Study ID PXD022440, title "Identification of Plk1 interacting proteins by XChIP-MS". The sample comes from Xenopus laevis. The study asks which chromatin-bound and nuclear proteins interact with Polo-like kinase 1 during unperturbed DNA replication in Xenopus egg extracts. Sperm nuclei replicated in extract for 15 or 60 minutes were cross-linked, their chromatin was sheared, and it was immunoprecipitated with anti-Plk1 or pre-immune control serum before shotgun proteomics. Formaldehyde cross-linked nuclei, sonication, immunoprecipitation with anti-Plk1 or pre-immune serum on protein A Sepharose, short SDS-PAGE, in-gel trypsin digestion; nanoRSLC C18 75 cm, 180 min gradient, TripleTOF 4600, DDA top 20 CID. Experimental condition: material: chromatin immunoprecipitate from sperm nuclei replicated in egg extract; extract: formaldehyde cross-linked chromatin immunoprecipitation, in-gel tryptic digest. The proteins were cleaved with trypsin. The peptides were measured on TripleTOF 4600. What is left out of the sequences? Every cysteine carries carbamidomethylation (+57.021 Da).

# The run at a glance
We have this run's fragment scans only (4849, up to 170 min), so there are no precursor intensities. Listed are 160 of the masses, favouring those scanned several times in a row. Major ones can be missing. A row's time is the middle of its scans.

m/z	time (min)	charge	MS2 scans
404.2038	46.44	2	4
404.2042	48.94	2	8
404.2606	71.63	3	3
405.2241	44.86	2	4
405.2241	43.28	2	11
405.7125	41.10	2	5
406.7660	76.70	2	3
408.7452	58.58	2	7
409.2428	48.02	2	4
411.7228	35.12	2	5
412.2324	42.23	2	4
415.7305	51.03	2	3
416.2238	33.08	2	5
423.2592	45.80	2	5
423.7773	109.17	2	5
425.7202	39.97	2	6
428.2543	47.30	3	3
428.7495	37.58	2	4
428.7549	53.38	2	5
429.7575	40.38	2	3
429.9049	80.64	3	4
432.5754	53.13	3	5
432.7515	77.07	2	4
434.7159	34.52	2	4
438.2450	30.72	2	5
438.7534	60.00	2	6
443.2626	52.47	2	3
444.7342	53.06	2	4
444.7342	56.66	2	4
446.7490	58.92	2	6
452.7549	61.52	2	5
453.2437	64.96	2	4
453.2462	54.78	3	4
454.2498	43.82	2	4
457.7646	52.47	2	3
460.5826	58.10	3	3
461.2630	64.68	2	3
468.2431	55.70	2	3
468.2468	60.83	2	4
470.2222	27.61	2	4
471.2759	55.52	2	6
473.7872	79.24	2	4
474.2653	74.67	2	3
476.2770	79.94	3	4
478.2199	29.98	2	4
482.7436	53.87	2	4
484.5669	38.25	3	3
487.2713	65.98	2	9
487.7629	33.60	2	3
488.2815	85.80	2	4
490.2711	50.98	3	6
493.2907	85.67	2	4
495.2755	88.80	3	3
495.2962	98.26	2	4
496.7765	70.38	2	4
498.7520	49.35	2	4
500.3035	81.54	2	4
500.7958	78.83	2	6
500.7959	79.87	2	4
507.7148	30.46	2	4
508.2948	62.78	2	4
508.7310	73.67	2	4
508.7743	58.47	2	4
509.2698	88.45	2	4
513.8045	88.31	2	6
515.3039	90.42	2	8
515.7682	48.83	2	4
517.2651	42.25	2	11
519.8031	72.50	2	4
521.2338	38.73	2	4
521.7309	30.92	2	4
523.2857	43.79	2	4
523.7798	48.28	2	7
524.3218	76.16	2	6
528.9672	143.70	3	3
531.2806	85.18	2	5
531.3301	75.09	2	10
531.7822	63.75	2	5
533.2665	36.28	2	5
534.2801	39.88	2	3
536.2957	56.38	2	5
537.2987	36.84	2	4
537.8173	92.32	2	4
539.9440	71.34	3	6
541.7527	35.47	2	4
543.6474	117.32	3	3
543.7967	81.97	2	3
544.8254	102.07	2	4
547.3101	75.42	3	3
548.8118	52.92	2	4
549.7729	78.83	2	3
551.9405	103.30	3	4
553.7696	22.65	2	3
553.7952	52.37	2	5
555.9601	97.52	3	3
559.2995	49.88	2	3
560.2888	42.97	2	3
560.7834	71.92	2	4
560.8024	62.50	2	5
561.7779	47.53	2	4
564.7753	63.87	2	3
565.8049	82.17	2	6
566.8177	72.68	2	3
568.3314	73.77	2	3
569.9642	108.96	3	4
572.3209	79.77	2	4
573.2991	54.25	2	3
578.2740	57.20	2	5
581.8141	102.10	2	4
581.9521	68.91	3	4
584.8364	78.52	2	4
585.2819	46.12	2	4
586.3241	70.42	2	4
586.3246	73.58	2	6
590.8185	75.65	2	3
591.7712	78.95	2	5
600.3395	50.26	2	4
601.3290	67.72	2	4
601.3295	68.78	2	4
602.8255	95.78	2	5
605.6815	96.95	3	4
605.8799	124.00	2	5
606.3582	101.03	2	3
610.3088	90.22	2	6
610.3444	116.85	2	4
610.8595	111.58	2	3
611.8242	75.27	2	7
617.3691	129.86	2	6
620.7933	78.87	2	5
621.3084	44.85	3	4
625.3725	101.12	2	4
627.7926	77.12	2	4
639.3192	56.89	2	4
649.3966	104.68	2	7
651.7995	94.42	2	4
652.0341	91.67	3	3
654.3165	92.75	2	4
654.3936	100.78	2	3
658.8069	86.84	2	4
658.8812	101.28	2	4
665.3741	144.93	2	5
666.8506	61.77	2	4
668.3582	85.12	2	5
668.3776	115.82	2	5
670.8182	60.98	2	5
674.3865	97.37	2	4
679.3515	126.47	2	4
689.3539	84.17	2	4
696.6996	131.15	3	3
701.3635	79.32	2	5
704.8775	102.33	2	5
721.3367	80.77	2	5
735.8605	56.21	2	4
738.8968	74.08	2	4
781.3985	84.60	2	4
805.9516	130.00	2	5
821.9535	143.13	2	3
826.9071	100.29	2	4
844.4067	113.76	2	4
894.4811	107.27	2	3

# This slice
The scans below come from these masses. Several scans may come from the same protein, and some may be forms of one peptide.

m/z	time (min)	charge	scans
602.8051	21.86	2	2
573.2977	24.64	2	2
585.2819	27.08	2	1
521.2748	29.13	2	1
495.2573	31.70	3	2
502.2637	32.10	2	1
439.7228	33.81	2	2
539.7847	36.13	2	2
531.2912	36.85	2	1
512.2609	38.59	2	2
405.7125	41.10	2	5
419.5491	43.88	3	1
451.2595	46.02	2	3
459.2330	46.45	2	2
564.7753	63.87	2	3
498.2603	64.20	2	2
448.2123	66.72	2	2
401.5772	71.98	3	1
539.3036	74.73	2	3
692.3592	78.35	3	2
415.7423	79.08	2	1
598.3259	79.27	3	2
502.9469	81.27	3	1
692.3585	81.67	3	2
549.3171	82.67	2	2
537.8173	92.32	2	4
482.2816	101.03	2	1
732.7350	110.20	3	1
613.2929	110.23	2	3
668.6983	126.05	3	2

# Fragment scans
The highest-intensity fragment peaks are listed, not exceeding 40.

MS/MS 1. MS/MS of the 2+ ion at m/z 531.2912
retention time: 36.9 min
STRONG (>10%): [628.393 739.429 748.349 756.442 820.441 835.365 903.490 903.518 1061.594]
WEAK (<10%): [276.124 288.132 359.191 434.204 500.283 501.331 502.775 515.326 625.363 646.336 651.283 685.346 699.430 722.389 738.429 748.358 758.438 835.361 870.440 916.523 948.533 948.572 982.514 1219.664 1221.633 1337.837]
Peak labels: 359.19 is y3 +PDK; 756.44 is y6 +QIR; 903.52 is y7 +F; 502.78 is y8^2 +T; 434.20 is b4; 738.43 is y6-H2O; 288.13 is b3-H2O
Call: GTFQIRPDK
ID confidence: confident, 99%

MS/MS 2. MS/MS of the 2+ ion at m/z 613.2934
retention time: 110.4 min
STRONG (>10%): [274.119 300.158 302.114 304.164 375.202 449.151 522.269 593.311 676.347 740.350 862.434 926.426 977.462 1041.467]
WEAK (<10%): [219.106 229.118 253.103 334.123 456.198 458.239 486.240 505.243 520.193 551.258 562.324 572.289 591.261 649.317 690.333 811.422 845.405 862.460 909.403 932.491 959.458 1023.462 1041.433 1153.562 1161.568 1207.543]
Peak labels: 304.16 is y2 +ER; 375.20 is y3 +A; 522.27 is y4 +F; 593.31 is y5 +A; 740.35 is y6 +M[Oxidation]; 926.43 is y7 +W; 1041.47 is y8 +D; 300.16 is b3 +AID; 486.24 is b4 +W; 505.24 is y4-NH3; 676.35 is y6-CH4SO; 909.40 is y7-NH3; 977.46 is y8-CH4SO; 229.12 is ID internal; 274.12 is DW-CO internal; 302.11 is DW internal; 334.12 is WM[Oxidation] internal; 449.15 is DWM[Oxidation] internal; 520.19 is DWM[Oxidation]A internal
Call: AIDWM[Oxidation]AFAER
ID confidence: confident, 99%

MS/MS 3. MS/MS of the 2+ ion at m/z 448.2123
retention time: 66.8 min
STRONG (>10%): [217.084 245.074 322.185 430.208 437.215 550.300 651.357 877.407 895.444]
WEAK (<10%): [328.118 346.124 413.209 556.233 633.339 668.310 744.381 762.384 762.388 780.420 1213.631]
Peak labels: 322.19 is y2 +FR; 437.22 is y3 +D; 550.30 is y4 +I; 651.36 is y5 +T; 245.07 is b2 +DE; 346.12 is b3 +T; 633.34 is y5-H2O; 762.38 is y6-H2O; 328.12 is b3-H2O; 556.23 is b5-H2O; 217.08 is a2
Call: DETIDFR
ID confidence: confident, 99%

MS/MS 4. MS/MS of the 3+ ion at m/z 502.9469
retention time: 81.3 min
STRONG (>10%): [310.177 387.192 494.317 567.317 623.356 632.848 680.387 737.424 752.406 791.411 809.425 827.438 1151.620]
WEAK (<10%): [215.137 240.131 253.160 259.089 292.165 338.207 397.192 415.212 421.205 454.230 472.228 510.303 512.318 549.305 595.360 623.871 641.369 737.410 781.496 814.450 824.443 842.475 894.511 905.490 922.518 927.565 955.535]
Peak labels: 310.18 is y2 +YK; 510.30 is y4 +SL; 567.32 is y5 +G; 680.39 is y6 +I; 737.42 is y7 +G; 1151.62 is y10 +REE; 632.85 is y11^2 +I; 512.32 is b4; 641.37 is b5 +E; 827.44 is b7 +EG; 292.17 is y2-H2O; 549.31 is y5-H2O; 338.21 is b3-H2O; 494.32 is b4-H2O; 623.36 is b5-H2O; 752.41 is b6-H2O; 809.43 is b7-H2O; 922.52 is b8-H2O; 215.14 is a2
Call: ELIREEGIGSLYK
ID confidence: confident, 99%

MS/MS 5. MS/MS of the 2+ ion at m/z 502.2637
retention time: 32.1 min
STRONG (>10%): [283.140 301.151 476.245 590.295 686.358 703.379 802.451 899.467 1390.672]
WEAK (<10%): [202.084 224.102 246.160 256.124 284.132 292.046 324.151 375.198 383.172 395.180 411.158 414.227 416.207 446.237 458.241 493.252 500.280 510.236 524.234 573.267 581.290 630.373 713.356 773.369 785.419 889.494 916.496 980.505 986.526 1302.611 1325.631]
Peak labels: 246.16 is y2 +AR; 375.20 is y3 +E; 476.25 is y4 +T; 590.30 is y5 +N; 703.38 is y6 +L; 802.45 is y7 +V; 889.49 is y8 +S; 202.08 is b2 +NS; 301.15 is b3 +V; 414.23 is b4 +L; 458.24 is y4-H2O; 573.27 is y5-NH3; 686.36 is y6-NH3; 785.42 is y7-NH3; 283.14 is b3-H2O; 493.25 is p-H2O^2
Call: NSVLNTEAR
ID confidence: confident, 99%

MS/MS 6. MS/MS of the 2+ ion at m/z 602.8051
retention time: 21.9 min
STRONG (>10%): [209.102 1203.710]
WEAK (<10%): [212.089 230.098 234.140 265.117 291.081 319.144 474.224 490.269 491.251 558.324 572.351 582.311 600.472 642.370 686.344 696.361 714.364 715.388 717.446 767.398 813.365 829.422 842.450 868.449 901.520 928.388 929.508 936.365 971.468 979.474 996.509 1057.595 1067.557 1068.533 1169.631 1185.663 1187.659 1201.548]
Peak labels: 491.25 is y4; 767.40 is y6 +YI; 868.45 is y7 +T; 996.51 is y8 +Q; 1067.56 is y9 +A; 714.36 is b6; 971.47 is b8 +QE; 474.22 is y4-NH3; 979.47 is y8-NH3
Call: HAQTYIQESK
ID confidence: confident, 99%

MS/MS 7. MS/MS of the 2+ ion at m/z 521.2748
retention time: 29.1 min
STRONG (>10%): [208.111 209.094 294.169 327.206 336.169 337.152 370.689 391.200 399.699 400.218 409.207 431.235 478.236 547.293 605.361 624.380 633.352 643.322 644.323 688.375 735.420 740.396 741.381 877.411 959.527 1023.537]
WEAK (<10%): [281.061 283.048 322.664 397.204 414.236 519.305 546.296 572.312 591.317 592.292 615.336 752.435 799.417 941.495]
Peak labels: 391.20 is y3 +PM[Oxidation]K; 478.24 is y4 +S; 591.32 is y5 +I; 688.38 is y6 +P; 327.21 is y3-CH4SO; 414.24 is y4-CH4SO; 752.44 is y7-CH4SO; 799.42 is y7-NH3; 208.11 is b2-H2O; 209.09 is b2-NH3; 336.17 is b3-H2O; 337.15 is b3-NH3; 546.30 is b5-H2O; 547.29 is b5-NH3; 877.41 is b8-H2O
Call: QPQPISPM[Oxidation]K
ID confidence: confident, 99%

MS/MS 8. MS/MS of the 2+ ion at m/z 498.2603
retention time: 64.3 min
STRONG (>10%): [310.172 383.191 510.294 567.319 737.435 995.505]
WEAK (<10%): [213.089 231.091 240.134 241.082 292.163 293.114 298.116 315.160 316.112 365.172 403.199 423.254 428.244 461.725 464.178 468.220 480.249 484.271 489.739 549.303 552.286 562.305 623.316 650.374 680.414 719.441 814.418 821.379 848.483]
Compared with scan 4, the neutral mass is about 511.31 Da lighter. Recurring here: that scan's y2, y4 and y5.
Peak labels: 310.17 is y2 +YK; 423.25 is y3 +L; 510.29 is y4 +S; 567.32 is y5 +G; 316.11 is b3 +EEG; 292.16 is y2-H2O; 549.30 is y5-H2O; 241.08 is b2-H2O; 489.74 is p-NH3^2; 995.51 is p
Call: EEGIGSLYK
ID confidence: confident, 99%

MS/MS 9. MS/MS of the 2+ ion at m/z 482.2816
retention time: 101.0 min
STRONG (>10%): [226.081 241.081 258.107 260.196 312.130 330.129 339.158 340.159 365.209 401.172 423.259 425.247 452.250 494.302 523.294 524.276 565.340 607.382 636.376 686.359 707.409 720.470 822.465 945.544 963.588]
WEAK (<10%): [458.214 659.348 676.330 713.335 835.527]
Peak labels: 260.20 is y2 +LK; 423.26 is y3 +Y; 494.30 is y4 +A; 607.38 is y5 +I; 720.47 is y6 +L; 226.08 is b2-H2O; 452.25 is b4-H2O; 523.29 is b5-H2O; 524.28 is b5-NH3; 686.36 is b6-H2O
Call: QDLIAYLK
ID confidence: confident, 99%

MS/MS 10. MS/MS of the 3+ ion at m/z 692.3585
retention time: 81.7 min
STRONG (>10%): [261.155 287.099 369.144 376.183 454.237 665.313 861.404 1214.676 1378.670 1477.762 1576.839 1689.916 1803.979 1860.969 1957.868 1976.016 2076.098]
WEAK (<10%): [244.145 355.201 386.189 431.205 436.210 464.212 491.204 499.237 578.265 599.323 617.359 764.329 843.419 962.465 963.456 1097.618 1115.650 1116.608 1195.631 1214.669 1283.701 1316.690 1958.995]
Peak labels: 261.16 is y2 +NK; 376.18 is y3 +D; 491.20 is y4 +D; 764.33 is y7 +VSS; 861.40 is y8 +P; 431.21 is y8^2; 962.47 is y9 +T; 1378.67 is y12 +RPY; 1477.76 is y13 +V; 1576.84 is y14 +V; 1689.92 is y15 +L; 1860.97 is y17 +GN; 1976.02 is y18 +D; 1214.67 is b11; 1959.00 is y18-NH3; 369.14 is b4-NH3; 599.32 is b11-NH3^2; 287.10 is DGN internal
Call: VDGNLVVRPYTPVSSDDNK
ID confidence: probable, 90%

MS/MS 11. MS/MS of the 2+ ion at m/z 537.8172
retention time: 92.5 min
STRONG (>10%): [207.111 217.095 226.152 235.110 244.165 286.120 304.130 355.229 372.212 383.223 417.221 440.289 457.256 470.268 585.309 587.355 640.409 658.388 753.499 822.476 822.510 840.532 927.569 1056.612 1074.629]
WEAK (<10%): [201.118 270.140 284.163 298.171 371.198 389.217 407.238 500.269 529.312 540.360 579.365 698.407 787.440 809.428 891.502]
Peak labels: 244.17 is y2 +PK; 440.29 is y4 +PV; 640.41 is y6 +TV; 753.50 is y7 +I; 840.53 is y8 +S; 927.57 is y9 +S; 235.11 is b2 +FS; 822.51 is y8-H2O; 217.10 is b2-H2O; 304.13 is b3-H2O; 417.22 is b4-H2O; 207.11 is a2; 529.31 is p-NH3^2; 1074.63 is p
Call: FSSITVPVPK
ID confidence: confident, 99%

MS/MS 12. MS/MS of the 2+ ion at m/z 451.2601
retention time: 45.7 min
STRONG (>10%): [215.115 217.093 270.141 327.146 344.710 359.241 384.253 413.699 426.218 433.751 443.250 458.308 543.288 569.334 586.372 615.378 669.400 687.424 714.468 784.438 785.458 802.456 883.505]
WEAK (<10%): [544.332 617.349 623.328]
Peak labels: 359.24 is y3 +LAR; 458.31 is y4 +V; 586.37 is y5 +Q; 687.42 is y6 +T; 802.46 is y7 +D; 543.29 is b5; 569.33 is y5-NH3; 669.40 is y6-H2O; 784.44 is y7-H2O
Call: VDTQVLAR
ID confidence: confident, 99%

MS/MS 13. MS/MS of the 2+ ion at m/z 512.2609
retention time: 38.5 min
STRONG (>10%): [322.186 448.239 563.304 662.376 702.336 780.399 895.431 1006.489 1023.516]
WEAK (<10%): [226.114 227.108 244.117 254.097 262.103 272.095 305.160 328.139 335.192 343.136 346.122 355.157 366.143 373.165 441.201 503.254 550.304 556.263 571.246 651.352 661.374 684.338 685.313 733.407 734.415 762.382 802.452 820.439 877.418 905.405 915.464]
Against scan 3, the neutral mass is about 128.10 Da heavier. Shared peaks include that scan's y2, y4 and y5.
Peak labels: 322.19 is y2 +FR; 550.30 is y4 +ID; 651.35 is y5 +T; 780.40 is y6 +E; 895.43 is y7 +D; 702.34 is b6; 305.16 is y2-NH3; 762.38 is y6-H2O; 877.42 is y7-H2O; 227.11 is b2-NH3; 355.16 is b3-H2O; 684.34 is b6-H2O; 685.31 is b6-NH3; 503.25 is p-H2O^2; 1023.52 is p
Call: KDETIDFR
ID confidence: confident, 99%

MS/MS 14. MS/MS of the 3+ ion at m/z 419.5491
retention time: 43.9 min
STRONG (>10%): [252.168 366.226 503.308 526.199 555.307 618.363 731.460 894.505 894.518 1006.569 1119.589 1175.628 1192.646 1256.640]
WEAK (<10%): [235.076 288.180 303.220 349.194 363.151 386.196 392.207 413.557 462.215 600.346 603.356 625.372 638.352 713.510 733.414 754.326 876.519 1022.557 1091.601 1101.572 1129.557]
Peak labels: 252.17 is y4^2; 618.36 is y5 +D; 366.23 is y6^2 +L; 894.51 is y7 +Y; 1022.56 is y8 +Q; 555.31 is y9^2 +S; 235.08 is b2 +M[Oxidation]S; 526.20 is b4 +QY; 600.35 is y5-H2O; 1091.60 is y9-H2O; 1256.64 is p
Call: M[Oxidation]SQYLDSLRK
ID confidence: confident, 99%

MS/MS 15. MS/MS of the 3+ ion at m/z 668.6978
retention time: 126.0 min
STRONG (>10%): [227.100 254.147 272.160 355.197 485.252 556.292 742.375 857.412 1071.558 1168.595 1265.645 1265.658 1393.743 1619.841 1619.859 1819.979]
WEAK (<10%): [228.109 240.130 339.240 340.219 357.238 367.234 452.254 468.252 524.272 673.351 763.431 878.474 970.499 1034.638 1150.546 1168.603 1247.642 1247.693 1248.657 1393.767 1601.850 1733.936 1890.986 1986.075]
Peak labels: 485.25 is y3 +FYR; 556.29 is y4 +A; 742.38 is y5 +W; 857.41 is y6 +D; 970.50 is y7 +I; 1071.56 is y8 +T; 1168.60 is y9 +P; 1265.65 is y10 +P; 1393.74 is y11 +K; 1619.84 is y13 +PE; 1819.98 is y15 +SL; 1890.99 is y16 +A; 272.16 is b3 +LAS; 1247.64 is y10-H2O; 1601.85 is y13-H2O; 254.15 is b3-H2O; 367.23 is b4-H2O; 452.25 is PEKP internal
Call: LASLPEKPPTIDWAFYR
ID confidence: confident, 99%

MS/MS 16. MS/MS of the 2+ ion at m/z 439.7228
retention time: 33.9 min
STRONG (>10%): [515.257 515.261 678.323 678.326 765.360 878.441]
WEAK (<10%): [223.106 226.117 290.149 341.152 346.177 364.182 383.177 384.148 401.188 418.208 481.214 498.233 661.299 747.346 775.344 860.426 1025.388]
Peak labels: 290.15 is y2 +DR; 418.21 is y3 +Q; 515.26 is y4 +P; 678.32 is y5 +Y; 765.36 is y6 +S; 383.18 is y6^2; 364.18 is b3 +LSY; 498.23 is y4-NH3; 661.30 is y5-NH3; 747.35 is y6-H2O; 346.18 is b3-H2O; 878.44 is p
Call: LSYPQDR
ID confidence: confident, 99%

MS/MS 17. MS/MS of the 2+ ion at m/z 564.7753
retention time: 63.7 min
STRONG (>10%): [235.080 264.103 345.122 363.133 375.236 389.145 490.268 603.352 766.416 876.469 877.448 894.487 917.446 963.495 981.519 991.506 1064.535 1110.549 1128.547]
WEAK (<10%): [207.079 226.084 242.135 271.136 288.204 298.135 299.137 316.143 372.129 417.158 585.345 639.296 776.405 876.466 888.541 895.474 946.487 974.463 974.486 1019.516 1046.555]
Relative to scan 14, the neutral mass is about 128.09 Da lighter. The peaks in common include scan 14's b2. Moved by the same mass: that scan's y5 to 490.27 (y4 here), y7 to 766.42 (y6 here), y8 to 894.49 (y7 here).
Peak labels: 288.20 is y2 +LR; 375.24 is y3 +S; 490.27 is y4 +D; 603.35 is y5 +L; 766.42 is y6 +Y; 894.49 is y7 +Q; 981.52 is y8 +S; 235.08 is b2 +M[Oxidation]S; 363.13 is b3 +Q; 639.30 is b5 +YL; 585.35 is y5-H2O; 876.47 is y7-H2O; 877.45 is y7-NH3; 963.50 is y8-H2O; 299.14 is b3-CH4SO; 345.12 is b3-H2O; 207.08 is a2; 1128.55 is p
Call: M[Oxidation]SQYLDSLR
ID confidence: confident, 99%

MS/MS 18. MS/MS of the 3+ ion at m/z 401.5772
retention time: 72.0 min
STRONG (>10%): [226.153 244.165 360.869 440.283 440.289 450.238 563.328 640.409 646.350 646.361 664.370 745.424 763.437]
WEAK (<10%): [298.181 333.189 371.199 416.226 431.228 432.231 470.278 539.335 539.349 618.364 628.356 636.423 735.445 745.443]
Relative to scan 11, the neutral mass is about 128.09 Da heavier. Recurring here: that scan's y2, y4 and y6.
Peak labels: 244.17 is y2 +PK; 440.29 is y4 +PV; 539.35 is y5 +V; 640.41 is y6 +T; 450.24 is b4; 563.33 is b5 +I; 664.37 is b6 +T; 763.44 is b7 +V; 432.23 is b4-H2O; 646.36 is b6-H2O; 745.42 is b7-H2O; 735.45 is a7
Call: KFSSITVPVPK
ID confidence: confident, 99%

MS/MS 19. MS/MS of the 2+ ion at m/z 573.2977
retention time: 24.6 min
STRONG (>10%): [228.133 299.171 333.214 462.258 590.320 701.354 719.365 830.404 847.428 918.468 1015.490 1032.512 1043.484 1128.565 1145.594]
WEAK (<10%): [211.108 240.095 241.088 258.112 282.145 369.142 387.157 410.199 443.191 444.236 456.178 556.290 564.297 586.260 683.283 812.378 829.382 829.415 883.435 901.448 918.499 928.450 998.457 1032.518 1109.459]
Peak labels: 333.21 is y3 +SVK; 462.26 is y4 +E; 590.32 is y5 +Q; 719.37 is y6 +E; 847.43 is y7 +Q; 918.47 is y8 +A; 1032.51 is y9 +N; 228.13 is b2 +IN; 299.17 is b3 +A; 701.35 is y6-H2O; 829.42 is y7-H2O; 830.40 is y7-NH3; 901.45 is y8-NH3; 1015.49 is y9-NH3; 211.11 is b2-NH3; 282.15 is b3-NH3; 410.20 is b4-NH3; 564.30 is p-H2O^2; 1145.59 is p; 258.11 is QE internal; 369.14 is EQE-H2O internal; 387.16 is EQE internal; 443.19 is NAQE internal
Call: INAQEQESVK
ID confidence: confident, 99%

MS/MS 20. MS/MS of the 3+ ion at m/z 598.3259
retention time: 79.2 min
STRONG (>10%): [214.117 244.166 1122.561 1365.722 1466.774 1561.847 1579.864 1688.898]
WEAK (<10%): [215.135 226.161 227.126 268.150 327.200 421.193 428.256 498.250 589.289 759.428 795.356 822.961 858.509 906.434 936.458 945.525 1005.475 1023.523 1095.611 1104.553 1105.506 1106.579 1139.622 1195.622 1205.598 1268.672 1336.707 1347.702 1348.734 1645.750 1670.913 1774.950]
Peak labels: 244.17 is y2 +PK; 759.43 is y7; 858.51 is y8 +V; 945.53 is y9 +S; 1139.62 is y11 +GH; 1268.67 is y12 +E; 1365.72 is y13 +P; 1466.77 is y14 +T; 1579.86 is y15 +L; 214.12 is b2 +NV; 327.20 is b3 +L; 428.26 is b4 +T; 1122.56 is y11-NH3; 1347.70 is y13-H2O; 1561.85 is y15-H2O; 1104.55 is b11-NH3
Call: NVLTPEGHSVSELSVPK
ID confidence: confident, 99%

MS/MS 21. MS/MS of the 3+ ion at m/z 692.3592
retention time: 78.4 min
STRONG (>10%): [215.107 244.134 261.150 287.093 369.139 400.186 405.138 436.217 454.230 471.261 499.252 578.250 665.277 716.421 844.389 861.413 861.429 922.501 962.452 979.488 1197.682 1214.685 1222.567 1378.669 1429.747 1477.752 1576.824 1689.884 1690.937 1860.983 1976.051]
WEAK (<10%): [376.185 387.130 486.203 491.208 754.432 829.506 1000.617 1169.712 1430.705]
Same precursor as scan 10, but 3 min earlier. The peaks in common include that scan's y4, y8, y9, y12, y13, y14, y15 and y17.
Peak labels: 376.19 is y3 +DNK; 491.21 is y4 +D; 578.25 is y5 +S; 665.28 is y6 +S; 861.41 is y8 +PV; 962.45 is y9 +T; 1222.57 is y11 +PY; 1378.67 is y12 +R; 1477.75 is y13 +V; 1576.82 is y14 +V; 1689.88 is y15 +L; 1860.98 is y17 +GN; 215.11 is b2 +VD; 499.25 is b5 +GNL; 1214.69 is b11; 844.39 is y8-NH3; 979.49 is y18-H2O^2; 369.14 is b4-NH3; 244.13 is a3; 471.26 is a5; 400.19 is DGNL internal
Call: VDGNLVVRPYTPVSSDDNK
ID confidence: confident, 99%

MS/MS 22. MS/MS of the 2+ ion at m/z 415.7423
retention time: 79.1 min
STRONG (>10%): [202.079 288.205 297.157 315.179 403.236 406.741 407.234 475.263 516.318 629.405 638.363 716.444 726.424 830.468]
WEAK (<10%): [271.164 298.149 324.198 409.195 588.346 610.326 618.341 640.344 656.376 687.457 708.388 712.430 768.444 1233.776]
Peak labels: 288.21 is y2 +LR; 403.24 is y3 +D; 516.32 is y4 +L; 629.41 is y5 +I; 716.44 is y6 +S; 202.08 is b2 +NS; 656.38 is b6; 297.16 is b3-H2O; 638.36 is b6-H2O; 406.74 is p-H2O^2; 407.23 is p-NH3^2
Call: NSILDLR
ID confidence: confident, 99%

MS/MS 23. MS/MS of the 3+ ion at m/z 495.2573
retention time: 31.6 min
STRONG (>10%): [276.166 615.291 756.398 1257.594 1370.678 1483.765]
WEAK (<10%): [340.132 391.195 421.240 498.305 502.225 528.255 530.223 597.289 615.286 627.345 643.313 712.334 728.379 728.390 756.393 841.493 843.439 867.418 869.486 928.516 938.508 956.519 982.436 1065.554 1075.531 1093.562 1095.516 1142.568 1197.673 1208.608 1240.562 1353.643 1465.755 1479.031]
Peak labels: 276.17 is y2 +TR; 391.20 is y3 +D; 528.26 is y4 +H; 615.29 is y5 +S; 728.38 is y6 +I; 1142.57 is y9 +REE; 1257.59 is y10 +D; 1370.68 is y11 +I; 498.31 is b4; 627.35 is b5 +E; 756.39 is b6 +E; 869.49 is b7 +I; 956.52 is b8 +S; 1093.56 is b9 +H; 1208.61 is b10 +D; 597.29 is y5-H2O; 1240.56 is y10-NH3; 1353.64 is y11-NH3; 938.51 is b8-H2O; 928.52 is a8; 1483.77 is p; 530.22 is DREE internal
Call: LIDREEISHDTR
ID confidence: confident, 99%

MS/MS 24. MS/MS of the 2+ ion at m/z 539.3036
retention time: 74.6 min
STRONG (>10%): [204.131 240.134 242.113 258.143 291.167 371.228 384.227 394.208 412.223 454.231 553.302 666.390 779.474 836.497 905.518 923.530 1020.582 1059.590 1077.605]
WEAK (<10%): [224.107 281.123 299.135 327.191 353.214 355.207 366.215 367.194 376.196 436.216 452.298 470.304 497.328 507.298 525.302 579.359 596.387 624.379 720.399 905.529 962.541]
Peak labels: 204.13 is y2 +GK; 291.17 is y3 +S; 454.23 is y4 +Y; 553.30 is y5 +V; 666.39 is y6 +L; 779.47 is y7 +L; 836.50 is y8 +G; 923.53 is y9 +S; 1020.58 is y10 +P; 242.11 is b3 +GPS; 299.14 is b4 +G; 412.22 is b5 +L; 525.30 is b6 +L; 624.38 is b7 +V; 436.22 is y4-H2O; 905.52 is y9-H2O; 224.11 is b3-H2O; 281.12 is b4-H2O; 394.21 is b5-H2O; 507.30 is b6-H2O; 384.23 is a5; 1077.61 is p; 371.23 is SGLL internal
Call: GPSGLLVYSGK
ID confidence: confident, 99%

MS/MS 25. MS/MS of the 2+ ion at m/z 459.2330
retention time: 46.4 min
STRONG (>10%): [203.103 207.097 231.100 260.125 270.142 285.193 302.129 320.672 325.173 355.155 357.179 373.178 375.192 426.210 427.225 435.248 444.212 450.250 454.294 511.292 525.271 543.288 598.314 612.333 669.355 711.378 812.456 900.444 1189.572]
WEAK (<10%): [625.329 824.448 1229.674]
Peak labels: 207.10 is y2 +TS; 375.19 is y4 +PA; 231.10 is b2 +TE; 302.13 is b3 +A; 373.18 is b4 +A; 444.21 is b5 +A; 543.29 is b6 +V; 711.38 is b8 +PA; 260.13 is y3-H2O; 357.18 is y4-H2O; 598.31 is y7-H2O; 669.36 is y8-H2O; 355.16 is b4-H2O; 426.21 is b5-H2O; 525.27 is b6-H2O; 203.10 is a2
Call: TEAAAVPATS
ID confidence: confident, 99%

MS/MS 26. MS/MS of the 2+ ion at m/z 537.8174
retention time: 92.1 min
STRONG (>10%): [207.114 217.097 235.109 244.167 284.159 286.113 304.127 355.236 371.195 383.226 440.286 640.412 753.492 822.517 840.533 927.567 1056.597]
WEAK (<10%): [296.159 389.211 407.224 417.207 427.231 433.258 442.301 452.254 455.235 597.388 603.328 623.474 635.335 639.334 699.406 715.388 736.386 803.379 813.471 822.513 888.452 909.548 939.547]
Same precursor as scan 11 and at about the same time. The peaks in common include scan 11's b2, y2, y4, y6, y7, y8 and y9.
Peak labels: 244.17 is y2 +PK; 440.29 is y4 +PV; 640.41 is y6 +TV; 753.49 is y7 +I; 840.53 is y8 +S; 927.57 is y9 +S; 235.11 is b2 +FS; 635.34 is b6; 822.51 is y8-H2O; 909.55 is y9-H2O; 217.10 is b2-H2O; 304.13 is b3-H2O; 417.21 is b4-H2O; 813.47 is b8-H2O; 207.11 is a2
Call: FSSITVPVPK
ID confidence: confident, 99%

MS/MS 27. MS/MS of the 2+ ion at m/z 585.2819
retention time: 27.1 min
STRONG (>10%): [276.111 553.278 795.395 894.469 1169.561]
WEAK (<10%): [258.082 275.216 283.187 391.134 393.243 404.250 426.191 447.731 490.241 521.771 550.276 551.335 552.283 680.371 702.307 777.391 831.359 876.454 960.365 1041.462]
Peak labels: 404.25 is y3 +EKK; 680.37 is y5 +EF; 795.40 is y6 +D; 894.47 is y7 +V; 447.73 is y7^2; 777.39 is y6-H2O; 876.45 is y7-H2O; 831.36 is b8-CH4SO; 1169.56 is p
Call: AGM[Oxidation]VDEFEKK
ID confidence: probable, 90%

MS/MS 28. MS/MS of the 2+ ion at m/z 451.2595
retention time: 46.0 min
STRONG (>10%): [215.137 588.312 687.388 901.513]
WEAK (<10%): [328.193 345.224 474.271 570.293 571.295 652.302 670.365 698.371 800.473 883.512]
Peak labels: 345.22 is y3 +GIR; 474.27 is y4 +E; 588.31 is y5 +N; 687.39 is y6 +V; 800.47 is y7 +L; 215.14 is b2 +TL; 328.19 is y3-NH3; 570.29 is y5-H2O; 571.30 is y5-NH3; 670.37 is y6-NH3; 901.51 is p
Call: TLVNEGIR
ID confidence: confident, 99%

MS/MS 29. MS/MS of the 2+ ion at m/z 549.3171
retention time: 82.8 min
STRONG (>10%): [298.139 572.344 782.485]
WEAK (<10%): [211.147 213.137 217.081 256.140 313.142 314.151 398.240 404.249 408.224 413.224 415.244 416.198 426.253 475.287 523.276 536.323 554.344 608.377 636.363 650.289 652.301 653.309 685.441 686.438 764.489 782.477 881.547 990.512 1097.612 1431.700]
Peak labels: 404.25 is y4; 475.29 is y5 +A; 572.34 is y6 +P; 782.48 is y8 +PI; 881.55 is y9 +V; 217.08 is b2 +DT; 298.14 is b3-H2O
Call: DTVPIPASGIK
ID confidence: confident, 99%

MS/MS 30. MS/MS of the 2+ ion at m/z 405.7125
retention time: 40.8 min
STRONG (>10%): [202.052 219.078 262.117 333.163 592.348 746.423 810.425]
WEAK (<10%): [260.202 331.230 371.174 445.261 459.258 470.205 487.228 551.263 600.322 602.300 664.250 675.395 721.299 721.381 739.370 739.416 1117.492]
Peak labels: 260.20 is y2 +LK; 331.23 is y3 +A; 592.35 is y5 +FN; 739.37 is y6 +M[Oxidation]; 219.08 is b2 +AM[Oxidation]; 487.23 is b5-CH4SO
Call: AM[Oxidation]FNALK
ID confidence: confident, 98%

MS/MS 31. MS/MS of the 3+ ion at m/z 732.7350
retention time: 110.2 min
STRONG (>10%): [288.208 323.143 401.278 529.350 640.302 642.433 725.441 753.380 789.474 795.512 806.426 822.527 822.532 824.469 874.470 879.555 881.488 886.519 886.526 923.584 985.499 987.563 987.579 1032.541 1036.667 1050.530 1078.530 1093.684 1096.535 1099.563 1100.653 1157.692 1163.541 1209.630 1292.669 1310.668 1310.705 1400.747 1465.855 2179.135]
Peak labels: 288.21 is y2 +IR; 529.35 is y4 +QL; 642.43 is y5 +L; 789.47 is y6 +M[Oxidation]; 886.52 is y7 +P; 987.56 is y8 +T; 1100.65 is y9 +I; 1157.69 is y10 +G; 323.14 is b3 +ANH; 640.30 is b6 +LGM[Oxidation]; 753.38 is b7 +I; 1096.54 is b12; 1209.63 is b13 +I; 1310.67 is b14 +T; 822.53 is y7-CH4SO; 1036.67 is y9-CH4SO; 1093.68 is y10-CH4SO; 1078.53 is b12-H2O; 1292.67 is b14-H2O
Call: ANHLGM[Oxidation]IAGGTGITPM[Oxidation]LQLIR
ID confidence: confident, 99%

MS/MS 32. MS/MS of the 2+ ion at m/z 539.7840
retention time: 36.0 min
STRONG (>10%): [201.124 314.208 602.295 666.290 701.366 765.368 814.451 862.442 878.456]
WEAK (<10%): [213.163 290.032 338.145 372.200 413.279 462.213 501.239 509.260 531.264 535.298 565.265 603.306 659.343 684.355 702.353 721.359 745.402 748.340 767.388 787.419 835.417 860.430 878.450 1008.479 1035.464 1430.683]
Peak labels: 666.29 is y5; 765.37 is y6 +V; 878.45 is y7 +I; 201.12 is b2 +TV; 314.21 is b3 +I; 413.28 is b4 +V; 372.20 is y3-CH4SO; 602.30 is y5-CH4SO; 701.37 is y6-CH4SO; 748.34 is y6-NH3; 814.45 is y7-CH4SO; 860.43 is y7-H2O; 531.26 is p-NH3^2
Call: TVIVTENM[Oxidation]R
ID confidence: probable, 90%

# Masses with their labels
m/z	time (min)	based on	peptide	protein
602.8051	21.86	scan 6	HAQTYIQESK	atp5pd.S
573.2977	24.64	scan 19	INAQEQESVK	atp5pd.S
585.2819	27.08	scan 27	AGM[Oxidation]VDEFEKK	atp5pd.S
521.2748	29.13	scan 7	QPQPISPM[Oxidation]K	slc25a20.L
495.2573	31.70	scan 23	LIDREEISHDTR	cyb5r3.L
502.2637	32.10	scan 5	NSVLNTEAR	ncln.L
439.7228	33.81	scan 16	LSYPQDR	cyb5r3.L
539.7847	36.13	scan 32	TVIVTENM[Oxidation]R	pck2.S
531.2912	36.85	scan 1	GTFQIRPDK	cyb5r3.L
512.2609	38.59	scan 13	KDETIDFR	cyb5r3.L
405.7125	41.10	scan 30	AM[Oxidation]FNALK	atp5pd.S
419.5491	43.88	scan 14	M[Oxidation]SQYLDSLRK	cyb5r3.L
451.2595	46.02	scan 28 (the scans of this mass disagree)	TLVNEGIR	slc25a20.L
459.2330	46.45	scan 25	TEAAAVPATS	rps2.L
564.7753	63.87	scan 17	M[Oxidation]SQYLDSLR	cyb5r3.L
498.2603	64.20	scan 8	EEGIGSLYK	slc25a20.L
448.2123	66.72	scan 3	DETIDFR	cyb5r3.L
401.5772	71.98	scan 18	KFSSITVPVPK	atp5pd.S
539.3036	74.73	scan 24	GPSGLLVYSGK	cyb5r3.L
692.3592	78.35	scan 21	VDGNLVVRPYTPVSSDDNK	cyb5r3.L
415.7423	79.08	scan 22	NSILDLR	ncln.L
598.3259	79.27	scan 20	NVLTPEGHSVSELSVPK	slc25a20.L
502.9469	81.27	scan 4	ELIREEGIGSLYK	slc25a20.L
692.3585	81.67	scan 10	VDGNLVVRPYTPVSSDDNK	cyb5r3.L
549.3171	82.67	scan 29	DTVPIPASGIK	pck2.S
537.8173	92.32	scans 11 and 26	FSSITVPVPK	atp5pd.S
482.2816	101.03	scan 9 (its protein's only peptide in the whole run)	QDLIAYLK	cyct (rests on one peptide)
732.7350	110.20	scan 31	ANHLGM[Oxidation]IAGGTGITPM[Oxidation]LQLIR	cyb5r3.L
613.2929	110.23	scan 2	AIDWM[Oxidation]AFAER	atp5pd.S
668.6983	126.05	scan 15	LASLPEKPPTIDWAFYR	atp5pd.S

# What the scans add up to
- Scans 1, 3, 10, 13, 14, 16, 17, 21, 23, 24 and 31: 10 peptides of NADH-cytochrome b5 reductase (cyb5r3.L, Q7ZX29). These scans cover residues 47-58, 85-103, 127-163, 172-192 and 291-297 of its 301 residues.
- Scans 2, 6, 11, 15, 18, 19, 26, 27 and 30: 8 peptides of ATP synthase subunit d, mitochondrial (atp5pd.S, Q6NTS1). These scans cover residues 10-19, 26-32, 42-58, 64-83 and 90-109 of its 161 residues.
- Scans 4, 7, 8, 20 and 28: 5 peptides of Mitochondrial carnitine/acylcarnitine carrier protein (slc25a20.L, Q7ZTP9). These scans cover residues 4-12, 62-69, 195-211 and 255-267 of its 301 residues.
- Scans 5, 12 and 22: 3 peptides of Nicalin (ncln.L, Q6GQK1). These scans cover residues 62-70, 394-400 and 403-410 of its 560 residues.
- Scans 29 and 32: 2 peptides of Phosphoenolpyruvate carboxykinase [GTP], mitochondrial (pck2.S, A0A8J0U9L9). These scans cover residues 112-131 of its 643 residues.